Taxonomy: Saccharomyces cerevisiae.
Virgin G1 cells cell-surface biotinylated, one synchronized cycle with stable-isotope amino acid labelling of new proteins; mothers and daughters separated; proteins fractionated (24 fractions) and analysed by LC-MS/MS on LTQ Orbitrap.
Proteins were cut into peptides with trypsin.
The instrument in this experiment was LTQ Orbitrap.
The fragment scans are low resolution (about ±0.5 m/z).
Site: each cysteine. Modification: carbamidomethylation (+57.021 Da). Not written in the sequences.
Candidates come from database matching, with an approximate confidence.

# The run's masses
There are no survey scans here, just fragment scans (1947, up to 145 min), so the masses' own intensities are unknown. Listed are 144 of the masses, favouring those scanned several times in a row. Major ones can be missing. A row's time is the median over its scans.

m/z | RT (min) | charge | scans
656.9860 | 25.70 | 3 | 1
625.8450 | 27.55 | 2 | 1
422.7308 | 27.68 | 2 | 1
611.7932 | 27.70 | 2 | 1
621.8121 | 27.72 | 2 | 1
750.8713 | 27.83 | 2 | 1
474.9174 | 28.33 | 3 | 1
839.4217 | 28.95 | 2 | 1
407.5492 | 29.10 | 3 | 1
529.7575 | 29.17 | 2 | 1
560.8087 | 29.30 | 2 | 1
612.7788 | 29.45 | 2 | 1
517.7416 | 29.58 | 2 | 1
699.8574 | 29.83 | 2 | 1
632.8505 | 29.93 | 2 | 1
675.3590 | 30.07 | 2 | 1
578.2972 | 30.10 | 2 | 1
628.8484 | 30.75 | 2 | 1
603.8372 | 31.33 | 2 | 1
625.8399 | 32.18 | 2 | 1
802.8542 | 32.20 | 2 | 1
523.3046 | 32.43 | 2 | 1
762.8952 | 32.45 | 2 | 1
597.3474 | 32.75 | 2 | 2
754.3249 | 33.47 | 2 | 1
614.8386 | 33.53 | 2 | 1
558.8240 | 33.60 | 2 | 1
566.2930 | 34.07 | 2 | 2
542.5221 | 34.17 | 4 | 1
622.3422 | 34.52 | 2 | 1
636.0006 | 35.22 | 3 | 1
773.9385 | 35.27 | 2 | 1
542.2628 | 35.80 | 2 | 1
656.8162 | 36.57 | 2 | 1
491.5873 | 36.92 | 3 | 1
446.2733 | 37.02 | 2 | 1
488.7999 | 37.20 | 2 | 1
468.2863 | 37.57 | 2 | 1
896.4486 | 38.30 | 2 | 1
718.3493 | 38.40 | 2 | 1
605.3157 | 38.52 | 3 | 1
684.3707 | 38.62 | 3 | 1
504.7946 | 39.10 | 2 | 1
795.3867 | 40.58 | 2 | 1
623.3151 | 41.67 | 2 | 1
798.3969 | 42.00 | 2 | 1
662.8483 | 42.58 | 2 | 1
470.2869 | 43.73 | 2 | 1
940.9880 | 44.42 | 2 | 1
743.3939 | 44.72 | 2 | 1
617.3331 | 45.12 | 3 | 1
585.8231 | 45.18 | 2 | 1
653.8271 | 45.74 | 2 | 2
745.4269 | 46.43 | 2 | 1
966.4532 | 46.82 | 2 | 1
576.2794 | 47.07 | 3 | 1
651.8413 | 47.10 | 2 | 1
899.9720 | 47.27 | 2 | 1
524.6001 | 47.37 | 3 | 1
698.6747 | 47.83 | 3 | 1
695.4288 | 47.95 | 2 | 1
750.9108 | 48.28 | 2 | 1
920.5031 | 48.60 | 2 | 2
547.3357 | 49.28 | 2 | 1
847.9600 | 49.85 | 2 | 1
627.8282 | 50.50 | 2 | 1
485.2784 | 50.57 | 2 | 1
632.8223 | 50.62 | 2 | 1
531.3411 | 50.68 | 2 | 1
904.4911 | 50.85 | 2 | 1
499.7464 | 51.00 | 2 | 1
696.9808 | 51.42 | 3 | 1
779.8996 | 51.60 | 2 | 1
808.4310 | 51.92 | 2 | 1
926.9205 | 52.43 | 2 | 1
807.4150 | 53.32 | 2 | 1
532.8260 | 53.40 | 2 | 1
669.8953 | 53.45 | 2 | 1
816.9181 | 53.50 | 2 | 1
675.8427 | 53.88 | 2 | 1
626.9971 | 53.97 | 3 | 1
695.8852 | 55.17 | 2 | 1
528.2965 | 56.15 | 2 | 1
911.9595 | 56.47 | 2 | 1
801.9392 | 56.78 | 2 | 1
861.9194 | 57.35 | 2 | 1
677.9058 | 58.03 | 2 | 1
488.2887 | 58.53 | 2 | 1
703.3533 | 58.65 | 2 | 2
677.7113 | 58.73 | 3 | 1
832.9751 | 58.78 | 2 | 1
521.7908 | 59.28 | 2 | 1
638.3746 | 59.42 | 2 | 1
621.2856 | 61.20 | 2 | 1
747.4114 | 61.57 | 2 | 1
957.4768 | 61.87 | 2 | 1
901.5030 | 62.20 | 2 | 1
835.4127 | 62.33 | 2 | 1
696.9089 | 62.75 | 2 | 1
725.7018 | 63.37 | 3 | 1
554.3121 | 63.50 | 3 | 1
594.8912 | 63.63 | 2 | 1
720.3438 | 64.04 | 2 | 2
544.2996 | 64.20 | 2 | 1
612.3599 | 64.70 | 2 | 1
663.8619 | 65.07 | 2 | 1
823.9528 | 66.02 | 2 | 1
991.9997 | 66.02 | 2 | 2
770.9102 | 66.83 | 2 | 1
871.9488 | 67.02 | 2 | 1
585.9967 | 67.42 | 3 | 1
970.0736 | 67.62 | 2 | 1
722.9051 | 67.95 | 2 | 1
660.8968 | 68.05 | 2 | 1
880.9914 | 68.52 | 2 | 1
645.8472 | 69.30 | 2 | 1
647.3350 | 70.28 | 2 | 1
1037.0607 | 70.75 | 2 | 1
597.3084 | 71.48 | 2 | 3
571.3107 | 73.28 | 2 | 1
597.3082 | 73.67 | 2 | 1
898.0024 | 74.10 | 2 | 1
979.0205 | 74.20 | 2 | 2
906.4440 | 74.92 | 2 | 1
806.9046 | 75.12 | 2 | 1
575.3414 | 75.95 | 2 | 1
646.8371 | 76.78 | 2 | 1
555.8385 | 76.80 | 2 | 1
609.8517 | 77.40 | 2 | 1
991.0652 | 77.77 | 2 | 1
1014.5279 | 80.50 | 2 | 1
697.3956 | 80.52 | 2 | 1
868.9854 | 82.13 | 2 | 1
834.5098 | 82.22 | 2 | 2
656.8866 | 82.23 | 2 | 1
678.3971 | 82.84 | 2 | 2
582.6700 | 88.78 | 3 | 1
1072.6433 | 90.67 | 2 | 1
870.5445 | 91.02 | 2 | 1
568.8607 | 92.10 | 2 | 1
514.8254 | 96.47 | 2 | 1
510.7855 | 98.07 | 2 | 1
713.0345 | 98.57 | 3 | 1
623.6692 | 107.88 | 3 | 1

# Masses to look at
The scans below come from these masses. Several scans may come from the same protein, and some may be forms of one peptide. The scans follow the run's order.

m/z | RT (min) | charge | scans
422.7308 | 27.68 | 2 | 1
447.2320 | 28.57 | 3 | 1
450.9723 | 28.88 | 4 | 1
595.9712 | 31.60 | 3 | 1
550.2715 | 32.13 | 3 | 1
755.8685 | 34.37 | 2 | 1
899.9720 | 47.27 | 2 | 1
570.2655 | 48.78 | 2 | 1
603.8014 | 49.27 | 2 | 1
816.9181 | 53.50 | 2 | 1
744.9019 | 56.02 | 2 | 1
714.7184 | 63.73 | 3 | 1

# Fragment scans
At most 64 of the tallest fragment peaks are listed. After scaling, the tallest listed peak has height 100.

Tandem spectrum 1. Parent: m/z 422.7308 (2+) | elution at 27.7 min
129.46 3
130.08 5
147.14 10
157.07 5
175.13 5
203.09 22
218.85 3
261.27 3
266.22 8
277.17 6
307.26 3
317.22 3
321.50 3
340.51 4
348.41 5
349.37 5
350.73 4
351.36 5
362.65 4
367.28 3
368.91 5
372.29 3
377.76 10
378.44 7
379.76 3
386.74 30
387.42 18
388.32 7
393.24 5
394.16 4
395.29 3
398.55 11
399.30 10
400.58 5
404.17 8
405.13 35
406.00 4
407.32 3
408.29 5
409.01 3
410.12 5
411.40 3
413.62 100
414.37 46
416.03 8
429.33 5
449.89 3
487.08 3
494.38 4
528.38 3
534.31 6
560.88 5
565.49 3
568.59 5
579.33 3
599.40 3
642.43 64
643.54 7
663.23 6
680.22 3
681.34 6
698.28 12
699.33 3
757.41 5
Assigned peaks: y2+ = 266.22, y3+ = 429.33, y4+ = 528.38, y5+ = 642.43, y6+ = 757.41, b2+ = 203.09, b3+ = 317.22, b4+ = 416.03, b5+ = 579.33, b4-NH3+ = 399.30, a2+ = 175.13, p-H2O++ = 413.62, y5+ iso1 = 643.54
Top candidate: SDNVYLK(+6)
Conf.: 0.98
Competing matches: -
Source protein: Large ribosomal subunit protein eL18B (RPL18B, P0CX50)

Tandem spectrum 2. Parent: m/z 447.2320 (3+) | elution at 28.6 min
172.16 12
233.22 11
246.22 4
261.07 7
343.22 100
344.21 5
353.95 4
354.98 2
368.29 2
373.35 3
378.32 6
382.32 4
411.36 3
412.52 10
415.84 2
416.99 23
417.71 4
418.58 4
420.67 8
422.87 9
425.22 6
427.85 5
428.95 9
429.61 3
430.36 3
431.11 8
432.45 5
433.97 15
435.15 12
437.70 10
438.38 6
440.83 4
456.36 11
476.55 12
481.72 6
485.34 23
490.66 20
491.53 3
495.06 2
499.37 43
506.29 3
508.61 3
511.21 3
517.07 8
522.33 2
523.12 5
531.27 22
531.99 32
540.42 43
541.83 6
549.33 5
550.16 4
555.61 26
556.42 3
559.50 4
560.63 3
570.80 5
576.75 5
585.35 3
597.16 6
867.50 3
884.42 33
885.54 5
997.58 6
Assigned peaks: y2+ = 246.22, y3+ = 343.22, y3++ = 172.16, y4+ = 456.36, y5+ = 585.35, y8++ = 476.55, y9++ = 540.42, b2+ = 261.07, b6++ = 378.32, b7+ = 884.42, b8+ = 997.58, b8++ = 499.37, y9-H2O++ = 531.27, b7-H2O++ = 433.97, a2+ = 233.22, b8-H2O++ or b8-NH3++ = 490.66, b7+ iso1 = 885.54
Top candidate: FIQHNDEIPAR
Conf.: 0.99
Competing matches: -
Source protein: tRNA-specific adenosine deaminase 1 (TAD1, P53065)

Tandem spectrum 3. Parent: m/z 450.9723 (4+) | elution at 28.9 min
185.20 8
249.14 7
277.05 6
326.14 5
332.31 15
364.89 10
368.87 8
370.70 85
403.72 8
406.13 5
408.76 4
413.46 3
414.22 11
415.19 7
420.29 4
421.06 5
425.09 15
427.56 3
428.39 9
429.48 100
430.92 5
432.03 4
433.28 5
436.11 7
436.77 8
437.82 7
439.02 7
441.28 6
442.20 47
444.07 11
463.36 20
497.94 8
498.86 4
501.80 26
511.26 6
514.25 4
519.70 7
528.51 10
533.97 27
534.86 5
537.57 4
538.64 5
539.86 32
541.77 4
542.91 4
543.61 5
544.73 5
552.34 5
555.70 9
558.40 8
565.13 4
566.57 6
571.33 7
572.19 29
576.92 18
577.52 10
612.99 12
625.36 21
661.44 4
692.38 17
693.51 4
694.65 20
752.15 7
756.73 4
Assigned peaks: y7++ = 429.48, y8++ = 497.94, y8+++ = 332.31, y9++ = 555.70, y9+++ = 370.70, y10++ = 612.99, y11++ = 694.65, y11+++ = 463.36, y12++ = 752.15, y12+++ = 501.80, y13+++ = 539.86, y14+++ = 572.19, b2+ = 185.20, b4+ = 414.22, b6+ = 692.38, b10-H2O++ = 577.52, b6+ iso1 = 693.51
Top candidate: SPNDYDDHQVLHQVK(+6)
Conf.: 0.98
Competing matches: -
Source protein: Myosin-3 (MYO3, P36006)

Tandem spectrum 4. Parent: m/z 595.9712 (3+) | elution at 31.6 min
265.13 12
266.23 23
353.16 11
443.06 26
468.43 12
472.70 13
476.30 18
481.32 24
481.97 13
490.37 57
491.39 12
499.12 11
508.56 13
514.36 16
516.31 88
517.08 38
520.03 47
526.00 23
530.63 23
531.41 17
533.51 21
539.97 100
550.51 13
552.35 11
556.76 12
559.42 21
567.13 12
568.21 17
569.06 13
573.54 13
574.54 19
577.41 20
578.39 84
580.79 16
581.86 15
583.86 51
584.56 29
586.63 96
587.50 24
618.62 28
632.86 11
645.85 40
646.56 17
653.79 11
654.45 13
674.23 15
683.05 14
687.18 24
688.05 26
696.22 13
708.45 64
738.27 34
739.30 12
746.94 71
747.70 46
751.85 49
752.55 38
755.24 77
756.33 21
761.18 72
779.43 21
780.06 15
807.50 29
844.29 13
Assigned peaks: y2+ = 266.23, y6+ = 708.45, y7+ = 807.50, y8++ = 472.70, y9++ = 516.31, y11++ = 653.79, y13++ = 779.43, y13+++ = 520.03, b6+ = 755.24, b8++ = 490.37, b9++ = 539.97, b11++ = 645.85, b12++ = 696.22, b13++ = 761.18, b6+ iso1 = 756.33
Top candidate: VENHCDSHVIVTELK(+6)
Conf.: 0.99
Competing matches: -
Source protein: Vacuolar morphogenesis protein 6 (VAM6, Q07468)

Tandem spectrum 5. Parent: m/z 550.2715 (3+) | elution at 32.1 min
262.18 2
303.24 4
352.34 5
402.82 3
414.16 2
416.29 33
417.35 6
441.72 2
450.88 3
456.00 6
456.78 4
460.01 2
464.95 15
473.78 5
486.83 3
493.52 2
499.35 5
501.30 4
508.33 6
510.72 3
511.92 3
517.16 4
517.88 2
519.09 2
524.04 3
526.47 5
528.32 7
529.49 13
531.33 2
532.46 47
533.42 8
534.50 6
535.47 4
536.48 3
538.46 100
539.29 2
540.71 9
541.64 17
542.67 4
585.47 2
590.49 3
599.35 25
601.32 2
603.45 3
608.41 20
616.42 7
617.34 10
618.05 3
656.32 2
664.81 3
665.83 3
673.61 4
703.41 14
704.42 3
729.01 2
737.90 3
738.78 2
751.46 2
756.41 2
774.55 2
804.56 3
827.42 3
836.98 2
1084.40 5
Assigned peaks: y2+ = 303.24, y3+ = 416.29, y4+ = 529.49, y5+ = 616.42, y6+ = 703.41, y7+ = 804.56, y7++ = 402.82, b8++ = 473.78, b11++ = 617.34, b13++ = 737.90, y5-NH3+ = 599.35, b8-H2O++ = 464.95, b11-H2O++ = 608.41, y3+ iso1 = 417.35, y6+ iso1 = 704.42
Top candidate: EETHYNATSSIIQR
Conf.: 0.99
Competing matches: -
Source protein: Endoplasmic reticulum junction formation protein lunapark (LNP1, P38878)

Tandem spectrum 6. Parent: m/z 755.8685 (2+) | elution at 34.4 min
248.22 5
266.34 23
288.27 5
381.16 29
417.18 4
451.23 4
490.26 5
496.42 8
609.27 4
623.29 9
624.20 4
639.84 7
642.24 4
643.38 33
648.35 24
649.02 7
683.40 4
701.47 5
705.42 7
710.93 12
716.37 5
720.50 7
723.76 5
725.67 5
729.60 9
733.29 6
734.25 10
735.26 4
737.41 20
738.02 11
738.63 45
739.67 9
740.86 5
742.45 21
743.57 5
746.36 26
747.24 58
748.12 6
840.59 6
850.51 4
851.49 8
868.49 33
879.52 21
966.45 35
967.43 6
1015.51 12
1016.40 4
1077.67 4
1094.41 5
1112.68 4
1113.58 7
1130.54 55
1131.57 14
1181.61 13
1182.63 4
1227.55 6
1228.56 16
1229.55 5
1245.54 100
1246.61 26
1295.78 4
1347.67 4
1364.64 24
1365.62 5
Assigned peaks: y2+ = 266.34, y3+ = 381.16, y4+ = 496.42, y5+ = 643.38, y6+ = 742.45, y7+ = 879.52, y8+ = 966.45, y10+ = 1181.61, y11+ = 1295.78, y11++ = 648.35, y12++ = 705.42, b4+ = 417.18, b8+ = 868.49, b9+ = 1015.51, b10+ = 1130.54, b11+ = 1245.54, b11++ = 623.29, y2-H2O+ = 248.22, b8-H2O+ = 850.51, b8-NH3+ = 851.49, b10-NH3+ = 1113.58, b11-H2O+ = 1227.55, b11-NH3+ = 1228.56, p-H2O++ = 747.24, y6+ iso1 = 743.57, y8+ iso1 = 967.43, b9+ iso1 = 1016.40, b10+ iso1 = 1131.57, y10+ iso1 = 1182.63, b11-NH3+ iso1 = 1229.55, b11+ iso1 = 1246.61
Top candidate: TNNSQSHVFDDLK(+6)
Conf.: 0.99
Competing matches: -
Source protein: Endoplasmic oxidoreductin-1 (ERO1, Q03103)

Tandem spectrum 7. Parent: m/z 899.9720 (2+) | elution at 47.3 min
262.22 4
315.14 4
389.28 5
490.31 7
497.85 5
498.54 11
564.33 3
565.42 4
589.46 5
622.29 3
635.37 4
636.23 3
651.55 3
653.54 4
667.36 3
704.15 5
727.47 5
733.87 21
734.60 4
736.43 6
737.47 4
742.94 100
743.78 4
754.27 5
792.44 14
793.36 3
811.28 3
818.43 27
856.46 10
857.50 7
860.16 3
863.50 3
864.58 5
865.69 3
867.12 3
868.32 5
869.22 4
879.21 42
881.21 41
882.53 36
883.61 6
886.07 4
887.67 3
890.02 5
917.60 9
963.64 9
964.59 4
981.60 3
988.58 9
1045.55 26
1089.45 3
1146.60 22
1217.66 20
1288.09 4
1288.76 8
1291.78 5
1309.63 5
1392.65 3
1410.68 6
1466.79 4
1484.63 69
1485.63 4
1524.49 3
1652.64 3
Assigned peaks: y3+ = 389.28, y4+ = 490.31, y5+ = 589.46, y7+ = 818.43, y8+ = 917.60, y9+ = 988.58, y10+ = 1045.55, y11+ = 1146.60, y12+ = 1217.66, y13+ = 1288.76, y15+ = 1484.63, y15++ = 742.94, y16++ = 792.44, b3+ = 315.14, b7+ = 653.54, b10+ = 882.53, b11+ = 981.60, b14+ = 1309.63, b15+ = 1410.68, y15-H2O+ = 1466.79, y15-H2O++ = 733.87, b6-H2O+ = 564.33, b6-NH3+ = 565.42, b7-H2O+ = 635.37, b8-H2O+ = 736.43, b10-H2O+ = 864.58, b11-H2O+ = 963.64, b14-H2O+ = 1291.78, b10-H2O+ iso1 = 865.69, b10+ iso1 = 883.61, y15+ iso1 = 1485.63
Top candidate: NTVPVAATGAVNDVTNQK
Conf.: 0.99
Competing matches: -
Source protein: Myosin-3 (MYO3, P36006)

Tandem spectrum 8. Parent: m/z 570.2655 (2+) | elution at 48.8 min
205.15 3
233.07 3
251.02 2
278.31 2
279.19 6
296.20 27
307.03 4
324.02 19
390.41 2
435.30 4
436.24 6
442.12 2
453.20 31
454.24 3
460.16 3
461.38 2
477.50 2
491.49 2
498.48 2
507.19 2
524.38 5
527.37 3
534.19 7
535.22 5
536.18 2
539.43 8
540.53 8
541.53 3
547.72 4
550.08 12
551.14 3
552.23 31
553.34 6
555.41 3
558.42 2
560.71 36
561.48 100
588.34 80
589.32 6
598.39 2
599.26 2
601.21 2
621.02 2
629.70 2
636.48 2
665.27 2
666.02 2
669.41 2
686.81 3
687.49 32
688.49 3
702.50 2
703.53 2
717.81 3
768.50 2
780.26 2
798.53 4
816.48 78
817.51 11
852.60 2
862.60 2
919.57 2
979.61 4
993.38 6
Assigned peaks: y5+ = 588.34, y6+ = 687.49, y7+ = 816.48, y8+ = 979.61, b2+ = 324.02, b3+ = 453.20, b4+ = 552.23, b8+ = 993.38, y6-H2O+ = 669.41, y7-H2O+ = 798.53, b3-H2O+ = 435.30, b4-H2O+ = 534.19, a2+ = 296.20, p-H2O++ = 561.48, b3+ iso1 = 454.24, b4+ iso1 = 553.34, y5+ iso1 = 589.32, y6+ iso1 = 688.49, y7+ iso1 = 817.51
Top candidate: CYEVPTGWK
Conf.: 0.99
Competing matches: -
Source protein: Phosphoglucomutase 2 (PGM2, P37012) (or a close relative)

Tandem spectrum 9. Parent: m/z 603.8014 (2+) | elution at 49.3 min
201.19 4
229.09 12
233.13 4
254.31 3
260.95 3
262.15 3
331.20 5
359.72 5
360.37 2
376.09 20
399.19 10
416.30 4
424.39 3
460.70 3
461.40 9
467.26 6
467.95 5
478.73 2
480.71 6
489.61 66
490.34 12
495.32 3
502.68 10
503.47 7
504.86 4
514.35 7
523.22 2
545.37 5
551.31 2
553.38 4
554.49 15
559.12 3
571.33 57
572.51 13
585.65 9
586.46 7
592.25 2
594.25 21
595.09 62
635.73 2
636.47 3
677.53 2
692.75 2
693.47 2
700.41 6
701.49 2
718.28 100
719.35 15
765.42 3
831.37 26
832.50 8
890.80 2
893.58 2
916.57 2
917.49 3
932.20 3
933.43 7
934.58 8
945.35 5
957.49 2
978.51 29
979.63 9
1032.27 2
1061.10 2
Assigned peaks: y2+ = 262.15, y3+ = 399.19, y4+ = 514.35, y5+ = 571.33, y6+ = 718.28, y6++ = 359.72, y7+ = 831.37, y7++ = 416.30, y8+ = 978.51, y8++ = 489.61, y9++ = 554.49, b2+ = 229.09, b3+ = 376.09, b8+ = 945.35, a2+ = 201.19, a4+ = 461.40, p-H2O++ = 595.09, y5+ iso1 = 572.51, y6+ iso1 = 719.35, y7+ iso1 = 832.50, y8+ iso1 = 979.63
Top candidate: VEFIFGDHSR
Conf.: 0.99
Competing matches: -
Source protein: Probable dipeptidyl peptidase 3 (YOL057W, Q08225)

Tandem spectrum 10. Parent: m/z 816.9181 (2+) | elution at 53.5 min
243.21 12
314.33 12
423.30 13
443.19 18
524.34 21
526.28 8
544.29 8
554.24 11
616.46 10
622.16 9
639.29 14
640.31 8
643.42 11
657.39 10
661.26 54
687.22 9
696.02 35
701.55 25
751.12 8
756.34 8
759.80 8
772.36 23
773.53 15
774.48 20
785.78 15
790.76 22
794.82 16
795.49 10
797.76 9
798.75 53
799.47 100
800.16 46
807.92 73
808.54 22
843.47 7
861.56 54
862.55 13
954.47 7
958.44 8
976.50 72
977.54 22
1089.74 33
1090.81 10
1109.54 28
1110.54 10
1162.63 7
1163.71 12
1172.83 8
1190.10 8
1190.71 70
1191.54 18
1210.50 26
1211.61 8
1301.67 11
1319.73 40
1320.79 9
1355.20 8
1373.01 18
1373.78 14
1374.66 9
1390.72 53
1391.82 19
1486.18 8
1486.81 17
Assigned peaks: y3+ = 423.30, y4+ = 524.34, y5+ = 661.26, y6+ = 774.48, y7+ = 861.56, y8+ = 976.50, y9+ = 1089.74, y10+ = 1190.71, y11+ = 1319.73, y12+ = 1390.72, y12++ = 696.02, y13++ = 759.80, b4+ = 443.19, b5+ = 544.29, b6+ = 657.39, b7+ = 772.36, b10+ = 1109.54, b11+ = 1210.50, b13+ = 1486.81, y5-H2O+ = 643.42, y7-H2O+ = 843.47, y10-H2O+ = 1172.83, y11-H2O+ = 1301.67, b5-H2O+ = 526.28, b6-H2O+ = 639.29, b9-H2O+ = 954.47, b2+ or y2-NH3+ = 243.21, p-H2O++ = 807.92, y7+ iso1 = 862.55, y8+ iso1 = 977.54, y9+ iso1 = 1090.81, b10+ iso1 = 1110.54, y10+ iso1 = 1191.54, b11+ iso1 = 1211.61, y11+ iso1 = 1320.79, y12+ iso1 = 1391.82
Top candidate: NQAETLDSIHTYLK
Conf.: 0.99
Competing matches: -
Source protein: Uncharacterized protein YLR287C (YLR287C, Q05881)

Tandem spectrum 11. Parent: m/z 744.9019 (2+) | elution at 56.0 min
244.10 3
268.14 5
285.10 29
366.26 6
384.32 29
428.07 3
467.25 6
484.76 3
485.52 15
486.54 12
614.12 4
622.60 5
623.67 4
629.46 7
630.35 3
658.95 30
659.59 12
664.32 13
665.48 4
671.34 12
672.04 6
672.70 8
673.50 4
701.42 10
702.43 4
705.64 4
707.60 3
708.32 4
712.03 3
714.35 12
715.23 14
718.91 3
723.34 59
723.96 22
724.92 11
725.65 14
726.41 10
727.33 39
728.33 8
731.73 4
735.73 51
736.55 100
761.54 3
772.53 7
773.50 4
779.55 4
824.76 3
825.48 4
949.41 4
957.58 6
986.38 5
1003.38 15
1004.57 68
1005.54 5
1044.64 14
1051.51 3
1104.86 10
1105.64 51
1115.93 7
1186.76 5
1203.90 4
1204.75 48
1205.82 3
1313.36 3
Assigned peaks: y5+ = 664.32, y6+ = 779.55, y8+ = 1004.57, y9+ = 1105.64, y10+ = 1204.75, y11++ = 671.34, b2+ = 285.10, b3+ = 384.32, b4+ = 485.52, b7+ = 825.48, y6-H2O+ = 761.54, y10-H2O+ = 1186.76, b3-H2O+ = 366.26, b4-H2O+ = 467.25, p-H2O++ = 735.73, y5+ iso1 = 665.48, y8+ iso1 = 1005.54, y10+ iso1 = 1205.82
Top candidate: FHVTPQDIEQLR(+6)
Conf.: 0.99
Competing matches: -
Source protein: 5'-3' exoribonuclease 2 (RAT1, Q02792)

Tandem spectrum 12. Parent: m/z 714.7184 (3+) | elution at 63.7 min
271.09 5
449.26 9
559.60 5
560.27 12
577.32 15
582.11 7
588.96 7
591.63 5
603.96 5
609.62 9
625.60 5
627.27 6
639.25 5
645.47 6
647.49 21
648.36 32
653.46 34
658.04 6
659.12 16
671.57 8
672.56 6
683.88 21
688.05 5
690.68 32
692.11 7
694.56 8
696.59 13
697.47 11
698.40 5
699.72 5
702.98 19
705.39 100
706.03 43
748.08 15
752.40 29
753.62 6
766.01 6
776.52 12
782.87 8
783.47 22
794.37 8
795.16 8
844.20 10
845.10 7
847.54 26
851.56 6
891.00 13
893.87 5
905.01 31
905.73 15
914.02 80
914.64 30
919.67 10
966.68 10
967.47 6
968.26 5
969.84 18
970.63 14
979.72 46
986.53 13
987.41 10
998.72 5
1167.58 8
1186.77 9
Assigned peaks: none made
Top candidate: none found

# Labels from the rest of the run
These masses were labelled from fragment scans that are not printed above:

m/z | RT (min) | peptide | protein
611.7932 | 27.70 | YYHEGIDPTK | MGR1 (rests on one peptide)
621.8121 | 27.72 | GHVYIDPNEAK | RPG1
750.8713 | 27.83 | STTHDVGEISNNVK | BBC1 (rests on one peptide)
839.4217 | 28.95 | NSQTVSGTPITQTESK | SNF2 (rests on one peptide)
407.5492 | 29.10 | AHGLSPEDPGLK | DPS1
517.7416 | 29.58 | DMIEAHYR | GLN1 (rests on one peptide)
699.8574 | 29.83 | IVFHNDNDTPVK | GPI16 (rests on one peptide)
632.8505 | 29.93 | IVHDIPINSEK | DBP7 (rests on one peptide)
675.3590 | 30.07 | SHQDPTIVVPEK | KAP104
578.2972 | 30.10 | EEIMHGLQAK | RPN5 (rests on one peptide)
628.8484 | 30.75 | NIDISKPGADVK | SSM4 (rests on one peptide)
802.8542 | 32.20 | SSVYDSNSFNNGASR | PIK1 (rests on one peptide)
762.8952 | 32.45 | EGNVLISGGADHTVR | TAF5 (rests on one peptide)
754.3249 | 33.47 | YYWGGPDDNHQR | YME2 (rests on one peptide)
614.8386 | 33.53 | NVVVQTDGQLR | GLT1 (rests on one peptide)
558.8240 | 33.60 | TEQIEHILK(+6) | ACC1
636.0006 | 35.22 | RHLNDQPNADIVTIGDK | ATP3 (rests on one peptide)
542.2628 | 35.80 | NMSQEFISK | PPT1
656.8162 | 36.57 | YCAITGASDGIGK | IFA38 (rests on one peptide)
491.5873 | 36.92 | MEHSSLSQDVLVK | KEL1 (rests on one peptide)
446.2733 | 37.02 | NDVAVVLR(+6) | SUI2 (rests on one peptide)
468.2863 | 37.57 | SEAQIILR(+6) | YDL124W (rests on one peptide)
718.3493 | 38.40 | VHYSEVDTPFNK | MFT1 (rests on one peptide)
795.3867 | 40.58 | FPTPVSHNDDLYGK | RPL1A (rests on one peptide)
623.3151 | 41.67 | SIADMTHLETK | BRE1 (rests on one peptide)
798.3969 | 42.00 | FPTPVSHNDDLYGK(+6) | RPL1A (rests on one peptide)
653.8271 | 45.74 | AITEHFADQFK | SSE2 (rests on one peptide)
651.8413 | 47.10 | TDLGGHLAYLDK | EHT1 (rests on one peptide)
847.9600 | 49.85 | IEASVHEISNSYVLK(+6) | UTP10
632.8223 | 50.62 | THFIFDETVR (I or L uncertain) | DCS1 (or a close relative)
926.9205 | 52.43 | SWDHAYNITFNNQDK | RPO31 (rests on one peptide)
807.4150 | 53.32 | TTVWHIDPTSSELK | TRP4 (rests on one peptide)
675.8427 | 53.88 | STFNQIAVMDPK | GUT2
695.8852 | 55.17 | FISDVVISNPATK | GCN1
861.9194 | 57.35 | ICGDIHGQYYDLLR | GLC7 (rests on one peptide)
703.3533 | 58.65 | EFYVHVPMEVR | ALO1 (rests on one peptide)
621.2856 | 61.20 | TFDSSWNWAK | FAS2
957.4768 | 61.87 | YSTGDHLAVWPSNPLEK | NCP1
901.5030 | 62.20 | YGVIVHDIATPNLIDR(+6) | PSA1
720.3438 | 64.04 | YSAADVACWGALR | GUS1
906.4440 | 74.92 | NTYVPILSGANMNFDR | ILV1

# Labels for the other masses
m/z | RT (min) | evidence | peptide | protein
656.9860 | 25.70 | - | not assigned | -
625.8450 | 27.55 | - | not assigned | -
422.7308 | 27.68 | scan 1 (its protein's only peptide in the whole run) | SDNVYLK(+6) | RPL18B (rests on one peptide)
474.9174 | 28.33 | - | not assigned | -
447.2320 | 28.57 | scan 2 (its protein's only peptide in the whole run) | FIQHNDEIPAR | TAD1 (rests on one peptide)
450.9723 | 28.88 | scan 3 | SPNDYDDHQVLHQVK(+6) | MYO3
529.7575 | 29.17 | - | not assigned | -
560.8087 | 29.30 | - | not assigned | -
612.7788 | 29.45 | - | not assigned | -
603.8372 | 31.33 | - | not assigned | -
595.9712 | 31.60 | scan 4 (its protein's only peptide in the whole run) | VENHCDSHVIVTELK(+6) | VAM6 (rests on one peptide)
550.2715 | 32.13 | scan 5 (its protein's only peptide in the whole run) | EETHYNATSSIIQR | LNP1 (rests on one peptide)
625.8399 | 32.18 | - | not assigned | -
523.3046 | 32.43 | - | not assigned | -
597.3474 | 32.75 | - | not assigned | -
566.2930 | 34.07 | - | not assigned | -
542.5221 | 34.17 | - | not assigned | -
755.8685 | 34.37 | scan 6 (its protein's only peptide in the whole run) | TNNSQSHVFDDLK(+6) | ERO1 (rests on one peptide)
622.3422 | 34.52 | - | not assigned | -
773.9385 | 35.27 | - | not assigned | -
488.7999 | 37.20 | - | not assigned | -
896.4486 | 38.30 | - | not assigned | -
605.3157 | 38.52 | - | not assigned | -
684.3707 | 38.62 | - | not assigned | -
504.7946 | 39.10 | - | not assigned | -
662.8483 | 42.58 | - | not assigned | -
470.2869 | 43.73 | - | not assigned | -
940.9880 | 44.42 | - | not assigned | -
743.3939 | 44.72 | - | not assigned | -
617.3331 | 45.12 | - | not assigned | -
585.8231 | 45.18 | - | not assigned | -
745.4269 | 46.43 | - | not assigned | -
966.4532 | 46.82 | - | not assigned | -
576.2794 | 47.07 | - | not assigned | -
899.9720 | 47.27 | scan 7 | NTVPVAATGAVNDVTNQK | MYO3
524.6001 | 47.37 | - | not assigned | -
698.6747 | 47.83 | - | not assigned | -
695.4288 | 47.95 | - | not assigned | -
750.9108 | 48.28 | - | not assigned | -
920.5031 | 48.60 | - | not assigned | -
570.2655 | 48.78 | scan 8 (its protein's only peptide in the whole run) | CYEVPTGWK | PGM2 (or a close relative) (rests on one peptide)
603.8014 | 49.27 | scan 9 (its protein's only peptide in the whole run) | VEFIFGDHSR | YOL057W (rests on one peptide)
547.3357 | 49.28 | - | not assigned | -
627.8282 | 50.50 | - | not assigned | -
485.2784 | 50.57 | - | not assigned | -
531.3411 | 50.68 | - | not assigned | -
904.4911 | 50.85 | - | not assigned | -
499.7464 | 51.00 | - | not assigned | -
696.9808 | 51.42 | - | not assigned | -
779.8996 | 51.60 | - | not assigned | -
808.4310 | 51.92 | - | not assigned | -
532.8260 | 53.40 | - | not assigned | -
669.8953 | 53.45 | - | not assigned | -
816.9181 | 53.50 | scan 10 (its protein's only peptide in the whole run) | NQAETLDSIHTYLK | YLR287C (rests on one peptide)
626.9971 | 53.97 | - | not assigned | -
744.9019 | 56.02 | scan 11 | FHVTPQDIEQLR(+6) | RAT1
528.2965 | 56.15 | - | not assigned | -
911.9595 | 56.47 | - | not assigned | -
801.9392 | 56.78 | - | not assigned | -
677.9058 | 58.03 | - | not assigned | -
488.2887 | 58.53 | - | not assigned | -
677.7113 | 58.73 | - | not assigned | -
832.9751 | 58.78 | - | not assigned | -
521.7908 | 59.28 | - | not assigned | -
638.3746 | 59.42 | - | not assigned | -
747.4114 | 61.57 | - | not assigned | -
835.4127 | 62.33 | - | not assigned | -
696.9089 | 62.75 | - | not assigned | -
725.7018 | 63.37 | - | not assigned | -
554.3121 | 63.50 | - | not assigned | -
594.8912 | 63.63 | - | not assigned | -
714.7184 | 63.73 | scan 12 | not assigned | -
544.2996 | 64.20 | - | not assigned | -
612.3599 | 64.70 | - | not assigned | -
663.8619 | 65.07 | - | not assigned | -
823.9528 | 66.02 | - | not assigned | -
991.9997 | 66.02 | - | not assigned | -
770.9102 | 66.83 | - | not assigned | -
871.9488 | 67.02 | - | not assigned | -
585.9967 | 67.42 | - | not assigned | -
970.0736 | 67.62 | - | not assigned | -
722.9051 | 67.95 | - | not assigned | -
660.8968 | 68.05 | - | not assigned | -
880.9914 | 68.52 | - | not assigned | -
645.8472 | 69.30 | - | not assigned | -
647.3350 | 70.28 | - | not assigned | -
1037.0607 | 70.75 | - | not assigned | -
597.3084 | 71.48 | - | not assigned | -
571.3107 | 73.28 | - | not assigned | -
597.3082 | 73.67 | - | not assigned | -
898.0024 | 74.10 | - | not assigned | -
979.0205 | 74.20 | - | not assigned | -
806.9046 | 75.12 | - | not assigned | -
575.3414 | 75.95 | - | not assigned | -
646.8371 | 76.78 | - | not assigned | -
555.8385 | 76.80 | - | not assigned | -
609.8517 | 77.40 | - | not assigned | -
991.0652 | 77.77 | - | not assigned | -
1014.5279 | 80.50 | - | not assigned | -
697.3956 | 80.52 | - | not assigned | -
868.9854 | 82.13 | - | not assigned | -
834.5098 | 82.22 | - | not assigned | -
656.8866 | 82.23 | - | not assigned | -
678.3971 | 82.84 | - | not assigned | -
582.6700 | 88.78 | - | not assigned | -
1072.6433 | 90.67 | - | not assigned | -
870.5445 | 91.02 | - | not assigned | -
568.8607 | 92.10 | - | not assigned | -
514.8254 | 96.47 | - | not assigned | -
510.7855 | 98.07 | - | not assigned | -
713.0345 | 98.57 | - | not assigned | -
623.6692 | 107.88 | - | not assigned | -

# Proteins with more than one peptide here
- Scans 3 and 7: 2 peptides of Myosin-3 (MYO3, P36006). These scans cover residues 613-627 and 1185-1202 of its 1272 residues.